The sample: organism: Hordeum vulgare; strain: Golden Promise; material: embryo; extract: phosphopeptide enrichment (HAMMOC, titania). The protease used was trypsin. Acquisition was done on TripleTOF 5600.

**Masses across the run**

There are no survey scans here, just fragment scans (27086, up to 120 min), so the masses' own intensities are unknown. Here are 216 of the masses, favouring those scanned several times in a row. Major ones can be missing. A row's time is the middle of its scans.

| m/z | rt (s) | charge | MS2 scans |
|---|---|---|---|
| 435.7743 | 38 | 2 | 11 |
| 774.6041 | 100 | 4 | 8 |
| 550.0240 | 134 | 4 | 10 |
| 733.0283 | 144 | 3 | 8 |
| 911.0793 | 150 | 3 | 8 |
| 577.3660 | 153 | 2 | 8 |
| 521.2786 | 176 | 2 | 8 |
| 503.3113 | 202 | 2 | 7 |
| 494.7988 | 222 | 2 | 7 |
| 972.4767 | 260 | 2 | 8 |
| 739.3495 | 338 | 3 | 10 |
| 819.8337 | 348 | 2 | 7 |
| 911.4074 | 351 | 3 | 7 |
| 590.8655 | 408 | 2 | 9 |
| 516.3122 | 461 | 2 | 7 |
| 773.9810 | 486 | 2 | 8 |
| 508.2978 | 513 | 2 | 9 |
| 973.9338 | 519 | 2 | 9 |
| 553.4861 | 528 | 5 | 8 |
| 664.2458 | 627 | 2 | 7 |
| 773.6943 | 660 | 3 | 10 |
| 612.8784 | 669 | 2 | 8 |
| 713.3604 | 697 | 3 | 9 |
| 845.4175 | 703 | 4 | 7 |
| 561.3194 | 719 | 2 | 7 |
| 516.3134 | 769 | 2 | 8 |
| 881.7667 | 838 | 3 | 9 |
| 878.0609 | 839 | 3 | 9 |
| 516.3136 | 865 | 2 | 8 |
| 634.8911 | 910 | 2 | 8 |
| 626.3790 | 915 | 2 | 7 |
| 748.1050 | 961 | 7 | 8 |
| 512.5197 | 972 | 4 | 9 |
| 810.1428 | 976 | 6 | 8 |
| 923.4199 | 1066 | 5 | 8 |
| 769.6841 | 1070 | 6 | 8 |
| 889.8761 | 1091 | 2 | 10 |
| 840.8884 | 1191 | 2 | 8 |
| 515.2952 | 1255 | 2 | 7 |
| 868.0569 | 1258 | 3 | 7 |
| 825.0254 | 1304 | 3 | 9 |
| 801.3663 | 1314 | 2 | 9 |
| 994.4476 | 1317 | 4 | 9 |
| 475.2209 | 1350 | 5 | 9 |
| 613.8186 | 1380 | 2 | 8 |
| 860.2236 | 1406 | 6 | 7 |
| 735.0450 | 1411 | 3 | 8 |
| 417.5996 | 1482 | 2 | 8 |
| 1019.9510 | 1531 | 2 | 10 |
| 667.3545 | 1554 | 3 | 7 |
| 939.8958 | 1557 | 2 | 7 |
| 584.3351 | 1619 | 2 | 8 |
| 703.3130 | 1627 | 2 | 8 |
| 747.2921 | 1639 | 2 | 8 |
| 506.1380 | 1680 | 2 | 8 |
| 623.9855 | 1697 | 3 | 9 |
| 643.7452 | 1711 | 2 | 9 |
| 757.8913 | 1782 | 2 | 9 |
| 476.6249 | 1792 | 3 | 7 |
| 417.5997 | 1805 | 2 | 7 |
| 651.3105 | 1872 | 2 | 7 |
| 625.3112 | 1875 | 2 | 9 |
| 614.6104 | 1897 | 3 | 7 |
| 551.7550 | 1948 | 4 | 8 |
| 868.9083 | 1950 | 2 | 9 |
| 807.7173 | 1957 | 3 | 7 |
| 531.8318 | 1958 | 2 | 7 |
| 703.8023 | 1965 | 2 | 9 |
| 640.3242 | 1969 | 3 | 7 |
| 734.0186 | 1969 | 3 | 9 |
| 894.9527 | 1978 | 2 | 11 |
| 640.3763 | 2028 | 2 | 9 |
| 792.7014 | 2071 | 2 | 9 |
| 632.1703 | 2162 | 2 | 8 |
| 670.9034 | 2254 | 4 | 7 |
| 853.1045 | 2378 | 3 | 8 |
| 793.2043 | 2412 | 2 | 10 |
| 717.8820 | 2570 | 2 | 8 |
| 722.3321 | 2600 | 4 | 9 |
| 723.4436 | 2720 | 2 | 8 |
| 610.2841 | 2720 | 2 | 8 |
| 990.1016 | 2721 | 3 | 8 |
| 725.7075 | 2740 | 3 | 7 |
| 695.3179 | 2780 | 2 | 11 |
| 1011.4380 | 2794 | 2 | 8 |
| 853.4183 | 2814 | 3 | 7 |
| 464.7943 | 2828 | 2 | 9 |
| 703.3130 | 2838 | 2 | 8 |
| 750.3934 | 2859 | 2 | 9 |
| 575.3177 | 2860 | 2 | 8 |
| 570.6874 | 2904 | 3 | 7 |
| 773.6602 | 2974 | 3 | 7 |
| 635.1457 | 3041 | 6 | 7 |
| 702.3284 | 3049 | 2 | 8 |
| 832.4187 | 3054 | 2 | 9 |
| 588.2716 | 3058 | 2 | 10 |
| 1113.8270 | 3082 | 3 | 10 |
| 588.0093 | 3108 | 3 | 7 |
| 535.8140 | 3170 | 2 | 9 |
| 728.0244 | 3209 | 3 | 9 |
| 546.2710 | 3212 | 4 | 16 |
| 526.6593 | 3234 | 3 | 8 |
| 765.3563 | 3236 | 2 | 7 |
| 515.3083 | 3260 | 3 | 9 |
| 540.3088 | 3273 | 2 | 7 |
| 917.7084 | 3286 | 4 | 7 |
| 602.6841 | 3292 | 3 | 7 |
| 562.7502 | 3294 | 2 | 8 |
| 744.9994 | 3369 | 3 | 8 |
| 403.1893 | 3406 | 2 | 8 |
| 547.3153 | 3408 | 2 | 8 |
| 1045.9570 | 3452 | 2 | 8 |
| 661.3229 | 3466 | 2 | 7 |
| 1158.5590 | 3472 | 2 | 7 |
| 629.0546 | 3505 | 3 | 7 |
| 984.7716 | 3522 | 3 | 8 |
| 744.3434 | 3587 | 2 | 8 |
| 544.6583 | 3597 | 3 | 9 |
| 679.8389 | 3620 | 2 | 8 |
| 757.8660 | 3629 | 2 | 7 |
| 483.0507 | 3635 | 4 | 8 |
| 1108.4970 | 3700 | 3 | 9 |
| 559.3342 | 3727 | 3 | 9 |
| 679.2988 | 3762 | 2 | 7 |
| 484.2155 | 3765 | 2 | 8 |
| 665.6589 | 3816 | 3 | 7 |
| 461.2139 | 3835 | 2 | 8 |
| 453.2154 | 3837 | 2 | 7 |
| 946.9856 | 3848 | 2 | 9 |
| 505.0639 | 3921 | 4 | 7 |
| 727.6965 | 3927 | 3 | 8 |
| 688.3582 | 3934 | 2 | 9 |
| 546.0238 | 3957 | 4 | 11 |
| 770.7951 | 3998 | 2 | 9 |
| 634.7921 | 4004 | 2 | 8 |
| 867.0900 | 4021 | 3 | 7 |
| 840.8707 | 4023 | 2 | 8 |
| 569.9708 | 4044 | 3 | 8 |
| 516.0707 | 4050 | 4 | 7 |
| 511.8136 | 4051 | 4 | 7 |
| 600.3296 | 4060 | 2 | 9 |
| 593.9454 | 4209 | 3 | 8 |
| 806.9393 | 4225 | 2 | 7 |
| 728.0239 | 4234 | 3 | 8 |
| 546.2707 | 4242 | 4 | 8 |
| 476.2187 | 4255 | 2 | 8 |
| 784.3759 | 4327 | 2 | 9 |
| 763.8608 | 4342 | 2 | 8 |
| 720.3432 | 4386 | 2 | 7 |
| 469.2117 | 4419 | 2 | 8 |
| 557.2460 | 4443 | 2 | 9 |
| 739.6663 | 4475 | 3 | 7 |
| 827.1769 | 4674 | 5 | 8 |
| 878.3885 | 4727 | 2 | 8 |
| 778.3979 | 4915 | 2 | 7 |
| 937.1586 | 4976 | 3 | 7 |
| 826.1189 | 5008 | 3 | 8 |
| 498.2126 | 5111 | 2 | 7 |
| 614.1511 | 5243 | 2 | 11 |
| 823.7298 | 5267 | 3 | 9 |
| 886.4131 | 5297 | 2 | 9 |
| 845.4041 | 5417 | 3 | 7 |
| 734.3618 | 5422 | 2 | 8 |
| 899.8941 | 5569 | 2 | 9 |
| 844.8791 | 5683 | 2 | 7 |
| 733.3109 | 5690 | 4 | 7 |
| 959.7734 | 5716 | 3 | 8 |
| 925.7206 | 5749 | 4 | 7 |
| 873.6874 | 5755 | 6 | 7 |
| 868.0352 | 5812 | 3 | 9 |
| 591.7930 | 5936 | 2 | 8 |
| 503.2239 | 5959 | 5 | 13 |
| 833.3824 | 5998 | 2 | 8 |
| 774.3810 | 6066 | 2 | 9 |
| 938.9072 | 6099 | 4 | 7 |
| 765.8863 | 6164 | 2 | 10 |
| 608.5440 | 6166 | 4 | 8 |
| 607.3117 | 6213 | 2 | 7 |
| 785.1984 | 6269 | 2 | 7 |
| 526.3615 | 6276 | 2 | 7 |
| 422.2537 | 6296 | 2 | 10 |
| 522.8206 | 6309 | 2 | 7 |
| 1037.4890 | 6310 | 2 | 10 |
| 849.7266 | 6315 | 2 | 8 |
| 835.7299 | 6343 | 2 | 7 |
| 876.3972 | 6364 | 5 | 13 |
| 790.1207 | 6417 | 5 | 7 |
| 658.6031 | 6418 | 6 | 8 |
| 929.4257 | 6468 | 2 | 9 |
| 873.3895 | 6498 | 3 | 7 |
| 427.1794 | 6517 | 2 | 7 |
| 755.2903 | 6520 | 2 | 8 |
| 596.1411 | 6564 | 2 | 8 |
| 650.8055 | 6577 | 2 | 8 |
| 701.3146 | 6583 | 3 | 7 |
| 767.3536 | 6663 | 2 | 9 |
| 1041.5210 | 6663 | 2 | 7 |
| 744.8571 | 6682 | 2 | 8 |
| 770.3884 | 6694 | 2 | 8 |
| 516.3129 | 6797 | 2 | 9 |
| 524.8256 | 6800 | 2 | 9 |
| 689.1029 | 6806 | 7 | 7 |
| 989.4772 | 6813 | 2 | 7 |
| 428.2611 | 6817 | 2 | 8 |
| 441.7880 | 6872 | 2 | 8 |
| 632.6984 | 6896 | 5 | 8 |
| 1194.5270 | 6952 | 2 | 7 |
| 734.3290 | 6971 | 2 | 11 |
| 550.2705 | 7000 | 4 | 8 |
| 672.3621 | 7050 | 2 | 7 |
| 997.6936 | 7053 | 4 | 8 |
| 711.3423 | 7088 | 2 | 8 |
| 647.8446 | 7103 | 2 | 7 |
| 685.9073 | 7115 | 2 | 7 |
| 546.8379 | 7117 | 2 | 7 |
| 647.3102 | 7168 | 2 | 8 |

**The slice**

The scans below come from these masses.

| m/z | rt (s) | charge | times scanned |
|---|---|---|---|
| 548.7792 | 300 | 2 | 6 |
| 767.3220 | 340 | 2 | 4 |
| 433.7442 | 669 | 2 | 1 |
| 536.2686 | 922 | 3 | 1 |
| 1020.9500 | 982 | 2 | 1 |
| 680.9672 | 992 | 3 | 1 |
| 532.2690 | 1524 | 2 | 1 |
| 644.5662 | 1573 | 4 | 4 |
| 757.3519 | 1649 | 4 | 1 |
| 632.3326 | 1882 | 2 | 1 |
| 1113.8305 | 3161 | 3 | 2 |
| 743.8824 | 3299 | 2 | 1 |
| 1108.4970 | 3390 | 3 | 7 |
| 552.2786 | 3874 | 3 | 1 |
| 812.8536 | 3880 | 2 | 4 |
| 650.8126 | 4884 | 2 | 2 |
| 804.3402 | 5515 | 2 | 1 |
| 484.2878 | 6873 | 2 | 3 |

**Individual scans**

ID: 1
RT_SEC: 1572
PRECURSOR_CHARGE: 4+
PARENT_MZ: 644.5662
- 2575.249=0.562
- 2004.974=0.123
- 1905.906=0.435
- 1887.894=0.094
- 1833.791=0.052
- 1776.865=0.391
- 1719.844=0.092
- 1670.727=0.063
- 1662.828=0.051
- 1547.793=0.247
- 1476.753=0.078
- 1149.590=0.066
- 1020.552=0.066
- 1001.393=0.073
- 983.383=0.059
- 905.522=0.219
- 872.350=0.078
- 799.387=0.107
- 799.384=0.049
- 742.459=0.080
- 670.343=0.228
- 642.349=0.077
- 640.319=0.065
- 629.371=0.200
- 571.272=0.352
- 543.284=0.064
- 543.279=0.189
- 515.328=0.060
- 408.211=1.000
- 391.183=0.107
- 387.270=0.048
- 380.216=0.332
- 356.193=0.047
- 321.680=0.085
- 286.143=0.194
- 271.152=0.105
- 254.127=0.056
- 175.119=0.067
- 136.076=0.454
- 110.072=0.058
Shortlist:
1. RNHYVEGGDAGNREDYINQLVR, probability 99%
Ions assigned:
110.072 → immonium H
136.076 → immonium Y
175.119 → y1
254.127 → b2-NH3
271.152 → b2
286.143 → b4++
356.193 → internal INQ
380.216 → a3
387.270 → y3
391.183 → b3-NH3
408.211 → b3
515.328 → y4
543.279 → a4
571.272 → b4
629.371 → y5
642.349 → a5
670.343 → b5
742.459 → y6
799.384 → b6
905.522 → y7
1020.552 → y8
1149.590 → y9
1476.753 → y12
1547.793 → y13
1662.828 → y14
1670.727 → b15
1719.844 → y15
1776.865 → y16
1833.791 → b16
1887.894 → y17-H2O
1905.906 → y17
2004.974 → y18
2575.249 → p

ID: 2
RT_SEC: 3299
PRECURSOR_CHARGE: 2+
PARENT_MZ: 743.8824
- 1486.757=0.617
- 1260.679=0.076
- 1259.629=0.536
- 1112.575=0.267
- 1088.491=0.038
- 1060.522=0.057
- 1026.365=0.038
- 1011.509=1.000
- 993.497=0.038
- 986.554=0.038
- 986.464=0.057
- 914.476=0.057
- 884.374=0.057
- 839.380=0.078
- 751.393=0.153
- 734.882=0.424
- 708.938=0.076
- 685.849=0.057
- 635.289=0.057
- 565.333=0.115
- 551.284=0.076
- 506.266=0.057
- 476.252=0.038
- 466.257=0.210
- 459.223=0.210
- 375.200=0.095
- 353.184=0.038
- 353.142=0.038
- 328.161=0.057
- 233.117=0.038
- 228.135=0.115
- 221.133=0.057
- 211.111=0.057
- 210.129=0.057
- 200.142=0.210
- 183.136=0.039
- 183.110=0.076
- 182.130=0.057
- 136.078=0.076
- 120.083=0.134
Shortlist:
1. QVFTPYGEVGYVK, probability 99%
Ions assigned:
120.083 → immonium F
136.078 → immonium Y
200.142 → a2
211.111 → b2-NH3
228.135 → b2
375.200 → b3
459.223 → b4-NH3
466.257 → y4
476.252 → b4
506.266 → y9++
565.333 → y5
734.882 → p-H2O++
751.393 → y7
914.476 → y8
993.497 → y9-H2O
1011.509 → y9
1060.522 → b10-H2O
1112.575 → y10
1259.629 → y11
1486.757 → p

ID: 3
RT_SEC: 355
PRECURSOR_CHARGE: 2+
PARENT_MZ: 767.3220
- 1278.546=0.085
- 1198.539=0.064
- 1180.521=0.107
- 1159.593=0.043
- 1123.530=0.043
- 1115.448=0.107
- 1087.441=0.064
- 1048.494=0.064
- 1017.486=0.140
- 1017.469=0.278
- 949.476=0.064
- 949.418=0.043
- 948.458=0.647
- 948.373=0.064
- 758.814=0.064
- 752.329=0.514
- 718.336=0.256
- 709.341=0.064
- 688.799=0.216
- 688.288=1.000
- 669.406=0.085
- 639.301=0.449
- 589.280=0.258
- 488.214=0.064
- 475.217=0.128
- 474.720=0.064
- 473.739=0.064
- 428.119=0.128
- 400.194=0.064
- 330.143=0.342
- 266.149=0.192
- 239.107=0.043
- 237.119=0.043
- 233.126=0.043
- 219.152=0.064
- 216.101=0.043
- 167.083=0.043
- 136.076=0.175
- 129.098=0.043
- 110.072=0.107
Shortlist:
1. SAPYS[Phospho]PVYNGEGGR, probability 99%
Ions assigned:
136.076 → immonium Y
400.194 → y4-H2O
428.119 → internal PYS[Phospho]
475.217 → y5
488.214 → b5-H3PO4
589.280 → y6
639.301 → y12-H3PO4++
688.288 → y12++
718.336 → p-H3PO4++
752.329 → y7
758.814 → p-NH3++
948.458 → y9
1017.469 → y10-H3PO4
1115.448 → y10
1180.521 → y11-H3PO4

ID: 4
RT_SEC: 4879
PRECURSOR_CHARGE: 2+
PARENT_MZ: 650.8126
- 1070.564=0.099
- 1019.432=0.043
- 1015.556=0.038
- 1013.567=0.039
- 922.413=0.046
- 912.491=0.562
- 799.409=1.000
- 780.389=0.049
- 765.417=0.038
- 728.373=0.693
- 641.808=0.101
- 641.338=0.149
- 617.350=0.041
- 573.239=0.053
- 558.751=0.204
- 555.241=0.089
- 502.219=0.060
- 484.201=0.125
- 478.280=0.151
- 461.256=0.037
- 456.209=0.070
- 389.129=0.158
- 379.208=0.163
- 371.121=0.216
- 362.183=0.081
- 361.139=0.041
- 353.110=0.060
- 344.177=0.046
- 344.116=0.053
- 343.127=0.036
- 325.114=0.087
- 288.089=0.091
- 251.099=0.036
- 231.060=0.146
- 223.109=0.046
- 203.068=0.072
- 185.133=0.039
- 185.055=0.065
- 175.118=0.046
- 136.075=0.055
Shortlist:
1. DDGTLASYVGFR, probability 99%
Ions assigned:
136.075 → immonium Y
175.118 → y1
203.068 → a2
231.060 → b2
362.183 → y3-NH3
371.121 → b4-H2O
379.208 → y3
389.129 → b4
461.256 → y4-NH3
478.280 → y4
484.201 → b5-H2O
502.219 → b5
555.241 → b6-H2O
641.338 → y5
641.808 → p-H2O++
728.373 → y6
799.409 → y7
912.491 → y8
922.413 → b9
1070.564 → y10

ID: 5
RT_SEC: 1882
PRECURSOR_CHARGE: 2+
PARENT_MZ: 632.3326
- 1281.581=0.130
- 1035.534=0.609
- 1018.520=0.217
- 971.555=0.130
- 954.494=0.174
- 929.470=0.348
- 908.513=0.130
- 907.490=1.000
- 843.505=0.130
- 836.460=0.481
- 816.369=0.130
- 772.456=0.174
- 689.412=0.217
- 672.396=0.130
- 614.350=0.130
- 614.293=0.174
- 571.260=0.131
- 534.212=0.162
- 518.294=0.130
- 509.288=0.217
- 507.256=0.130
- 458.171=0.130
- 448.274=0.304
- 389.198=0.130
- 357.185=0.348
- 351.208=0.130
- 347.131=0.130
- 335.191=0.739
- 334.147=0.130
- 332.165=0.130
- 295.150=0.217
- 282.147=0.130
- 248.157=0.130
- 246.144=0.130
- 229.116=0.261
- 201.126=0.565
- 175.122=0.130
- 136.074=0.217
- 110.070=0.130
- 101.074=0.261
Shortlist:
1. DLQAM[Oxidation]QLLSTK, probability 99%
Ions assigned:
201.126 → a2
229.116 → b2
248.157 → y2
335.191 → y3
448.274 → y4
672.396 → y6-NH3
689.412 → y6
772.456 → y7-CH4SO
836.460 → y7
907.490 → y8
929.470 → b8
1018.520 → y9-NH3
1035.534 → y9

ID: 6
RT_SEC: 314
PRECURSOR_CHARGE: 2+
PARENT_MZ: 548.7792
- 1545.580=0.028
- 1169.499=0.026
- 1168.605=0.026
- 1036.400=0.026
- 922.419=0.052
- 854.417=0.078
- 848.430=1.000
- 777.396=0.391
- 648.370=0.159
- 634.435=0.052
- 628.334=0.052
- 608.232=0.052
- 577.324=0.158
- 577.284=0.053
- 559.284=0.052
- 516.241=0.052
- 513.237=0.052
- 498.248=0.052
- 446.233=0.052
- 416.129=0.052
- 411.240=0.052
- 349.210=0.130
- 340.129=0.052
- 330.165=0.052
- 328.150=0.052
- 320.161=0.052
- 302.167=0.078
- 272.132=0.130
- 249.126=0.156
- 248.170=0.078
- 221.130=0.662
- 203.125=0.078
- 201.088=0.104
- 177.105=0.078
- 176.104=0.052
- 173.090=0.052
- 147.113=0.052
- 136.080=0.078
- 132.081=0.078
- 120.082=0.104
Shortlist:
1. TFAEALDTTK, probability 99%
Ions assigned:
120.082 → immonium F
147.113 → y1
201.088 → internal AE
221.130 → a2
249.126 → b2
320.161 → b3
330.165 → internal LDT
349.210 → y3
446.233 → y4-H2O
498.248 → y9++
577.324 → y5
777.396 → y7
848.430 → y8

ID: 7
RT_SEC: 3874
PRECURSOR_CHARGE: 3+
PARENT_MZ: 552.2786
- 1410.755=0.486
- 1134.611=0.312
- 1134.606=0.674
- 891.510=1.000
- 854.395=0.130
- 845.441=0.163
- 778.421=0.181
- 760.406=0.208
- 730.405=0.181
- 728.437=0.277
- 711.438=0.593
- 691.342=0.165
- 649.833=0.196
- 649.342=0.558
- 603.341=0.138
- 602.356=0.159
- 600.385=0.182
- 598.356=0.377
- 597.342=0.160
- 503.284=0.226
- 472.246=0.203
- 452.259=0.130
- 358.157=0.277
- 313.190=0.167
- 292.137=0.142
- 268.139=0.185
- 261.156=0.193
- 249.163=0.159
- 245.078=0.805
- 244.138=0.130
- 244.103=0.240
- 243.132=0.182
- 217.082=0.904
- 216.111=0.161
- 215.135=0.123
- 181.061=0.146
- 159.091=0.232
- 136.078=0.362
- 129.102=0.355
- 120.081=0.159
Shortlist:
1. DELYGWYQRPSKL, probability 99%
Ions assigned:
136.078 → immonium Y
159.091 → immonium W
217.082 → a2
245.078 → b2
313.190 → internal PSK
358.157 → b3
600.385 → y5
649.342 → y10++
728.437 → y6
891.510 → y7
1134.606 → y9
1410.755 → y11

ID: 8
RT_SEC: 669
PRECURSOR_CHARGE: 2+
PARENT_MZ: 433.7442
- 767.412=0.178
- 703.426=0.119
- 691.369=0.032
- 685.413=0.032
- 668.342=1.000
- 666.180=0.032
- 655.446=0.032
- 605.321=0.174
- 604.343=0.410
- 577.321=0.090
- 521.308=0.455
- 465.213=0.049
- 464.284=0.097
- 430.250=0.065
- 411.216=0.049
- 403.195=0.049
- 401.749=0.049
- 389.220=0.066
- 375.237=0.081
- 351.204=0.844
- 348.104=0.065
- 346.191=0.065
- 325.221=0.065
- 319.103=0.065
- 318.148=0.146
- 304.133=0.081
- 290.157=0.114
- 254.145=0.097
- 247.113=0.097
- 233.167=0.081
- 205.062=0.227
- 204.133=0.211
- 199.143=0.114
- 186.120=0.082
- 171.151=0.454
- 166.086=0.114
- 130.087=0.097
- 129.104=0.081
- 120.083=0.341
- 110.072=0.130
Shortlist:
1. VVM[Oxidation]GLFGK, probability 99%
Ions assigned:
120.083 → immonium F
130.087 → y1-NH3
171.151 → a2
199.143 → b2
204.133 → y2
205.062 → internal M[Oxidation]G
304.133 → internal VM[Oxidation]G
318.148 → internal M[Oxidation]GL
351.204 → y3
403.195 → b4
464.284 → y4
465.213 → internal M[Oxidation]GLF
521.308 → y5
604.343 → y6-CH4SO
668.342 → y6
767.412 → y7

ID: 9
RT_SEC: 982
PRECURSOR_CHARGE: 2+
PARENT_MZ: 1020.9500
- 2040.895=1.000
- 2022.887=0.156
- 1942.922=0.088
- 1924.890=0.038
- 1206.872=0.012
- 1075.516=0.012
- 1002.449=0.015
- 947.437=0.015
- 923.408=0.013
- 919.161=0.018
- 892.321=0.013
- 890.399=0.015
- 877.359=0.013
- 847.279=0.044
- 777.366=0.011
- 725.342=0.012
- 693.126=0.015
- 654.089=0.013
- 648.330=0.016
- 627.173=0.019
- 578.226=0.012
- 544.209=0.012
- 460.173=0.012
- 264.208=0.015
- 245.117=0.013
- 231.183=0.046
Shortlist:
1. ETNDSLAHKTS[Phospho]ETAEATR, probability 35%
2. ETNDSLAHKT[Phospho]SETAEATR, probability 25%
3. ETNDS[Phospho]LAHKTSETAEATR, probability 25%
4. other, probability 15%
Positional isomers that this scan does not fully resolve.
Ions assigned, taking the likeliest candidate:
460.173 → b4
648.330 → y6
777.366 → y7
947.437 → y9-H3PO4
1075.516 → y10-H3PO4
2040.895 → p

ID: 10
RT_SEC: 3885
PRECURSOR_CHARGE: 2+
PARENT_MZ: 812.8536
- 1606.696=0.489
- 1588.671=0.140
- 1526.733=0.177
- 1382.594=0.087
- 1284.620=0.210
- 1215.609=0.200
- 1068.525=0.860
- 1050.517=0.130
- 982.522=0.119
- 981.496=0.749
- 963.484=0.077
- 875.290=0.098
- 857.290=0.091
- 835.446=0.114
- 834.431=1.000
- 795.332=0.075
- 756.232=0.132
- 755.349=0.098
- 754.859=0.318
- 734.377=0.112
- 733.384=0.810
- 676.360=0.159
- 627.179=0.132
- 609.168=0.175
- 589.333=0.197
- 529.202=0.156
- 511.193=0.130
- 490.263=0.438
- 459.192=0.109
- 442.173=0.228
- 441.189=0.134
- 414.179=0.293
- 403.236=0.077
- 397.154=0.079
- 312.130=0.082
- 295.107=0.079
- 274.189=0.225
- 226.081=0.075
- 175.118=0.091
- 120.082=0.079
Shortlist:
1. QNS[Phospho]FSFTGSVSEVR, probability 99%
Ions assigned:
120.082 → immonium F
175.118 → y1
226.081 → b2-NH3
274.189 → y2
312.130 → b3-H3PO4
403.236 → y3
459.192 → b4-H3PO4
490.263 → y4
589.333 → y5
627.179 → b5-NH3
676.360 → y6
733.384 → y7
834.431 → y8
875.290 → b7-NH3
963.484 → y9-H2O
981.496 → y9
1050.517 → y10-H2O
1068.525 → y10
1215.609 → y11
1284.620 → y12-H3PO4
1382.594 → y12

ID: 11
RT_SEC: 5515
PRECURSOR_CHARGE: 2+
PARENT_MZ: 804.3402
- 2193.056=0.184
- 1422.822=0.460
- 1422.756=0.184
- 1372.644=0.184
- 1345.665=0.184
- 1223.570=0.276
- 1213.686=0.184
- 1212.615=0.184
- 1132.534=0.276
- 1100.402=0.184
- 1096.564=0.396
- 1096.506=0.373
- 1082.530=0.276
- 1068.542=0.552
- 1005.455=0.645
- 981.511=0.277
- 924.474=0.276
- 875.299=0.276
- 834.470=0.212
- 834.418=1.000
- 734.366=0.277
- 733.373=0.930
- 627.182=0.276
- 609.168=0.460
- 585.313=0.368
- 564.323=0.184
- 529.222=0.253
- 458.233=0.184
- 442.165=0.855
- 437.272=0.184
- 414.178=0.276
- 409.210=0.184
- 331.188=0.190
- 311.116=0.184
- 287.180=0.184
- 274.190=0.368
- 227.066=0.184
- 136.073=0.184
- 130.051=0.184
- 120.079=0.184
Against scan 10, this peptide measures about 17.03 Da lighter. The peaks in common include that scan's y2, y7, y8, y9 and y10.
Shortlist:
1. [Gln->pyro-Glu]-QNS[Phospho]FSFTGSVSEVR, probability 90%
Ions assigned:
120.079 → immonium F
274.190 → y2
409.210 → y8-NH3++
442.165 → b4-H3PO4
609.168 → b5-H2O
627.182 → b5
733.373 → y7
834.418 → y8
875.299 → b7
981.511 → y9
1068.542 → y10
1100.402 → b10-H2O

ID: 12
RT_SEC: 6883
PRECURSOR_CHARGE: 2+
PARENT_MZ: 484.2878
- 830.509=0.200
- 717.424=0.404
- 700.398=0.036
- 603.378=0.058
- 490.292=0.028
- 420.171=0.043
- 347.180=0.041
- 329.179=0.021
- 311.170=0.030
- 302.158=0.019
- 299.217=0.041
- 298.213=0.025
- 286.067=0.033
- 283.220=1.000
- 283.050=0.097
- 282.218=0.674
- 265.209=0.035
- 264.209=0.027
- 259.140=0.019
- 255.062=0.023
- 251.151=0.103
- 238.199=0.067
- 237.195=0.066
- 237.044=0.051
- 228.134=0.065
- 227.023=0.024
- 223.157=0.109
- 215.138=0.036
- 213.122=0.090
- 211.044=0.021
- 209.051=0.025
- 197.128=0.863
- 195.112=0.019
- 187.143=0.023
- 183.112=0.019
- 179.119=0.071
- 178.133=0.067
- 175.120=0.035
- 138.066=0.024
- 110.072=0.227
Shortlist:
1. HLNITLTR, probability 99%
Ions assigned:
110.072 → immonium H
175.120 → y1
223.157 → a2
251.151 → b2
259.140 → y2-NH3
311.170 → internal NIT-H2O
329.179 → internal NIT
347.180 → b3-H2O
490.292 → y4
603.378 → y5
700.398 → y6-NH3
717.424 → y6
830.509 → y7

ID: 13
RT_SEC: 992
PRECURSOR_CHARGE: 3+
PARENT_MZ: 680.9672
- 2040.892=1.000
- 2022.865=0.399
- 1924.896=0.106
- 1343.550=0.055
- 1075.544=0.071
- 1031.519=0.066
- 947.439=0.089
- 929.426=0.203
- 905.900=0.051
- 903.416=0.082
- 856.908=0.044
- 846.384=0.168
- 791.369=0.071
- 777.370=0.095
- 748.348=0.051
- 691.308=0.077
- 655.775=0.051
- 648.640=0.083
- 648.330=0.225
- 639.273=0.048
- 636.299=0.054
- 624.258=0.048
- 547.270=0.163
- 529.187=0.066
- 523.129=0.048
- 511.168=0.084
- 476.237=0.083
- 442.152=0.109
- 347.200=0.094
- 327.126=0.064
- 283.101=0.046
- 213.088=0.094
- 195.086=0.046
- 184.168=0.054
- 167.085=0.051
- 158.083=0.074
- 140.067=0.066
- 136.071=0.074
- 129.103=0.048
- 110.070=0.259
Shortlist:
1. ETNDSLAHKTS[Phospho]ETAEATR, probability 90%
2. ETNDSLAHKT[Phospho]SETAEATR, probability 5%
Positional isomers that this scan does not fully resolve.
Ions assigned, taking the likeliest candidate:
110.070 → immonium H
213.088 → b2-H2O
327.126 → b3-H2O
347.200 → y3
442.152 → b4-H2O
529.187 → b5-H2O
648.330 → y6
691.308 → y12++
777.370 → y7
791.369 → y14++
846.384 → y8-H3PO4
856.908 → y16-H3PO4++
905.900 → y16++
947.439 → y9-H3PO4
1075.544 → y10-H3PO4
2040.892 → p

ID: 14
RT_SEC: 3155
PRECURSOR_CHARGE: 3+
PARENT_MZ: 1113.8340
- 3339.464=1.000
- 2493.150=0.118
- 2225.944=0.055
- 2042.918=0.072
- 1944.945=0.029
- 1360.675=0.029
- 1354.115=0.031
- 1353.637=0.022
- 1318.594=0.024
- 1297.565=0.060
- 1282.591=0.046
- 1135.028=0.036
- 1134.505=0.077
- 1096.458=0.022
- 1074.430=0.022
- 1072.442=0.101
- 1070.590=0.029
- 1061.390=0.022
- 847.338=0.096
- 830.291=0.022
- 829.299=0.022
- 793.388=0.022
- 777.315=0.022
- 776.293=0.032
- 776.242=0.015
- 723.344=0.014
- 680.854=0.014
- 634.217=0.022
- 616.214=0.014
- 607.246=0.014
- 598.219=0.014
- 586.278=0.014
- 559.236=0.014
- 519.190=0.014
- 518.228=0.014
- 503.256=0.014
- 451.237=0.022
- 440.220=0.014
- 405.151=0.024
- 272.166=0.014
Shortlist:
1. AM[Oxidation]DGQDAAAPQPGAPPHPSS[Phospho]PLTQQAM[Oxidation]ELEGK, probability 70%
2. AM[Oxidation]DGQDAAAPQPGAPPHPS[Phospho]SPLTQQAM[Oxidation]ELEGK, probability 20%
Positional isomers that this scan does not fully resolve.
Ions assigned, taking the likeliest candidate:
519.190 → b5
616.214 → b6-H2O
634.217 → b6
680.854 → y12++
776.293 → b8
793.388 → y7
829.299 → b9-H2O
830.291 → b9-NH3
847.338 → b9
1072.442 → b11
1134.505 → y21++
1282.591 → y24++
1297.565 → b14
1353.637 → y26++
1360.675 → y12
1944.945 → y18-H3PO4
2042.918 → y18
2493.150 → y23
3339.464 → p

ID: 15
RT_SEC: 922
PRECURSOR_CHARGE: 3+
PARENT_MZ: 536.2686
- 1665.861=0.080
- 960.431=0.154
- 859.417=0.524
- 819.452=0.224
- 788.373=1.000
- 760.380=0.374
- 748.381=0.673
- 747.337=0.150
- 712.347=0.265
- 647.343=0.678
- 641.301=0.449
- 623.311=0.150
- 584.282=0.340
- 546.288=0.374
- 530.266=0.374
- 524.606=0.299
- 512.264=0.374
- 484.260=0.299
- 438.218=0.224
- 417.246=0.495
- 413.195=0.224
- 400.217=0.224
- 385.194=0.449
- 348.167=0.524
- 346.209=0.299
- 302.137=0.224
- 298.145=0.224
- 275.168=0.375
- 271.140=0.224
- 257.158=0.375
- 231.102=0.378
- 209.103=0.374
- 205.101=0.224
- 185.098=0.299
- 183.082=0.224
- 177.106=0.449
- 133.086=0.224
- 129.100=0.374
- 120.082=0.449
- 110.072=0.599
Shortlist:
1. GFAHVEFATTEAAQK, probability 99%
Ions assigned:
110.072 → immonium H
120.082 → immonium F
209.103 → internal AH
271.140 → internal AAQ
275.168 → y2
302.137 → internal TEA
346.209 → y3
400.217 → y4-NH3
413.195 → b4
417.246 → y4
512.264 → b5
530.266 → p-H2O+++
546.288 → y5
641.301 → b6
647.343 → y6
748.381 → y7
760.380 → a7
788.373 → b7
859.417 → b8

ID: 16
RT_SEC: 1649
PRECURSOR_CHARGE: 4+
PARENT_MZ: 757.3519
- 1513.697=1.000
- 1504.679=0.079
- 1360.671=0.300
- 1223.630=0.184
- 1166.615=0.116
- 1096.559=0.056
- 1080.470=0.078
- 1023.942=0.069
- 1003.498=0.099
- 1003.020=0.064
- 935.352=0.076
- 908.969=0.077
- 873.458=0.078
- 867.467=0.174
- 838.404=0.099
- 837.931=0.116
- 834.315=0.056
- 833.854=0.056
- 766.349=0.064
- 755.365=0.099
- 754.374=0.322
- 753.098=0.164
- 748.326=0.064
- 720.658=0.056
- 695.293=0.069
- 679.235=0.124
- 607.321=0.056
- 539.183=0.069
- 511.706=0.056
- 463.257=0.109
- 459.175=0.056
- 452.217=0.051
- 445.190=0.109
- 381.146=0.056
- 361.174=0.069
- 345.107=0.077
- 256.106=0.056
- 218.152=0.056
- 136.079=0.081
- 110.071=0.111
Shortlist:
1. DNDGHGTHTSSTAAGSAVHGADLLGYASGTAK, probability 99%
Ions assigned:
110.071 → immonium H
136.079 → immonium Y
218.152 → y2
345.107 → b3
459.175 → b9-H2O++
463.257 → y5
511.706 → b10++
539.183 → b5
679.235 → b7-H2O
720.658 → b23+++
753.098 → p-NH3++++
754.374 → y8
833.854 → b18++
834.315 → b8
837.931 → y18++
867.467 → y9
873.458 → y19++
908.969 → y20++
935.352 → b9
1003.020 → y22++
1023.942 → b22++
1080.470 → b23++
1166.615 → y12
1223.630 → y13
1360.671 → y14
1513.697 → p++

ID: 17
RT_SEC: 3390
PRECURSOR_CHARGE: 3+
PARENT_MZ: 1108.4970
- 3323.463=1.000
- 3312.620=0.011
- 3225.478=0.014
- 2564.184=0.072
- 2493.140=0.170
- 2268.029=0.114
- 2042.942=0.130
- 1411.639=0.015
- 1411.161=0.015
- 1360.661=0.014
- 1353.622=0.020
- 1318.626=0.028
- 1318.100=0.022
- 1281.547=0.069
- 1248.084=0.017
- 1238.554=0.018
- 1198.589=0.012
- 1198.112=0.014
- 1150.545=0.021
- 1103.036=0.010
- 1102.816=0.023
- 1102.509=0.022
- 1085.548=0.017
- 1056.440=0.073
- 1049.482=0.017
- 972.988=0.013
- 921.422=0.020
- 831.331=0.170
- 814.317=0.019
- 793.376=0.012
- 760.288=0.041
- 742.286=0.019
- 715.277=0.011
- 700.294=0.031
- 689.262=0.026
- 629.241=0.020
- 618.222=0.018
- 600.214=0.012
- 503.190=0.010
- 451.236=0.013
Shortlist:
1. AMDGQDAAAPQPGAPPHPSS[Phospho]PLTQQAM[Oxidation]ELEGK, probability 70%
2. AMDGQDAAAPQPGAPPHPS[Phospho]SPLTQQAM[Oxidation]ELEGK, probability 15%
Positional isomers that this scan does not fully resolve.
Ions assigned, taking the likeliest candidate:
503.190 → b5
600.214 → b6-H2O
618.222 → b6
689.262 → b7
742.286 → b8-H2O
760.288 → b8
793.376 → y7
814.317 → b9-NH3
831.331 → b9
921.422 → y8
972.988 → y18-H3PO4++
1049.482 → y9
1056.440 → b11
1085.548 → y21-H3PO4++
1102.509 → p-H2O+++
1102.816 → p-NH3+++
1150.545 → y10
1198.112 → y23-H3PO4++
1238.554 → y23-NH3++
1281.547 → b14
1318.100 → y25++
1353.622 → y26++
1360.661 → y12
1411.161 → y27++
2042.942 → y18
2268.029 → y21
2493.140 → y23
2564.184 → y24
3323.463 → p

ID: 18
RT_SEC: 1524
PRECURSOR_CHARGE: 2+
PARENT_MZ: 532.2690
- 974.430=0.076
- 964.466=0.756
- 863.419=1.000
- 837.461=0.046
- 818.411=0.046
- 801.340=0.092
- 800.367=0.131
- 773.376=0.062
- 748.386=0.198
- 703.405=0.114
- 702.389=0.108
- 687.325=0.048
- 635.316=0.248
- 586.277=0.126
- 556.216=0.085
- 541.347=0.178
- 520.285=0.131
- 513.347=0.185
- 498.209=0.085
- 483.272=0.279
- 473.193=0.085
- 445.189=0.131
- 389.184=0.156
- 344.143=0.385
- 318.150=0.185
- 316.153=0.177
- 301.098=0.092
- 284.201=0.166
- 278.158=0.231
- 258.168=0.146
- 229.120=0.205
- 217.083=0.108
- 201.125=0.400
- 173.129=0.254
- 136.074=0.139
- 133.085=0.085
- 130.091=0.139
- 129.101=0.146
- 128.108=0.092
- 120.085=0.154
Shortlist:
1. VTDLDLEMK, probability 99%
Ions assigned:
173.129 → a2
201.125 → b2
217.083 → internal TD
229.120 → internal DL
278.158 → y2
316.153 → b3
389.184 → y3-H2O
520.285 → y4
635.316 → y5
748.386 → y6
863.419 → y7
964.466 → y8

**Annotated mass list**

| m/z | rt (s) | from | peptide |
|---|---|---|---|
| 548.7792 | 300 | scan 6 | TFAEALDTTK |
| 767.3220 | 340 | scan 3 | SAPYS[Phospho]PVYNGEGGR |
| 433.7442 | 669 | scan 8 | VVM[Oxidation]GLFGK |
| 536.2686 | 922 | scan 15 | GFAHVEFATTEAAQK |
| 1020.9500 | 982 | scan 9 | ETNDSLAHKTS[Phospho]ETAEATR (site uncertain) |
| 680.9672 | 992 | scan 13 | ETNDSLAHKTS[Phospho]ETAEATR (site uncertain) |
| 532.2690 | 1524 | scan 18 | VTDLDLEMK |
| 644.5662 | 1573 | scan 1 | RNHYVEGGDAGNREDYINQLVR |
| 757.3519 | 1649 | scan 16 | DNDGHGTHTSSTAAGSAVHGADLLGYASGTAK |
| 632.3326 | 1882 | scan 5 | DLQAM[Oxidation]QLLSTK |
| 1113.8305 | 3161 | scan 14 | AM[Oxidation]DGQDAAAPQPGAPPHPSS[Phospho]PLTQQAM[Oxidation]ELEGK (site uncertain) |
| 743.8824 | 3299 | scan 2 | QVFTPYGEVGYVK |
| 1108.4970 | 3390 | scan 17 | AMDGQDAAAPQPGAPPHPSS[Phospho]PLTQQAM[Oxidation]ELEGK (site uncertain) |
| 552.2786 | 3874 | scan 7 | DELYGWYQRPSKL |
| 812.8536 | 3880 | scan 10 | QNS[Phospho]FSFTGSVSEVR |
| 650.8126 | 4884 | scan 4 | DDGTLASYVGFR |
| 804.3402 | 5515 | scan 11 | [Gln->pyro-Glu]-QNS[Phospho]FSFTGSVSEVR |
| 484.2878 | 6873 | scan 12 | HLNITLTR |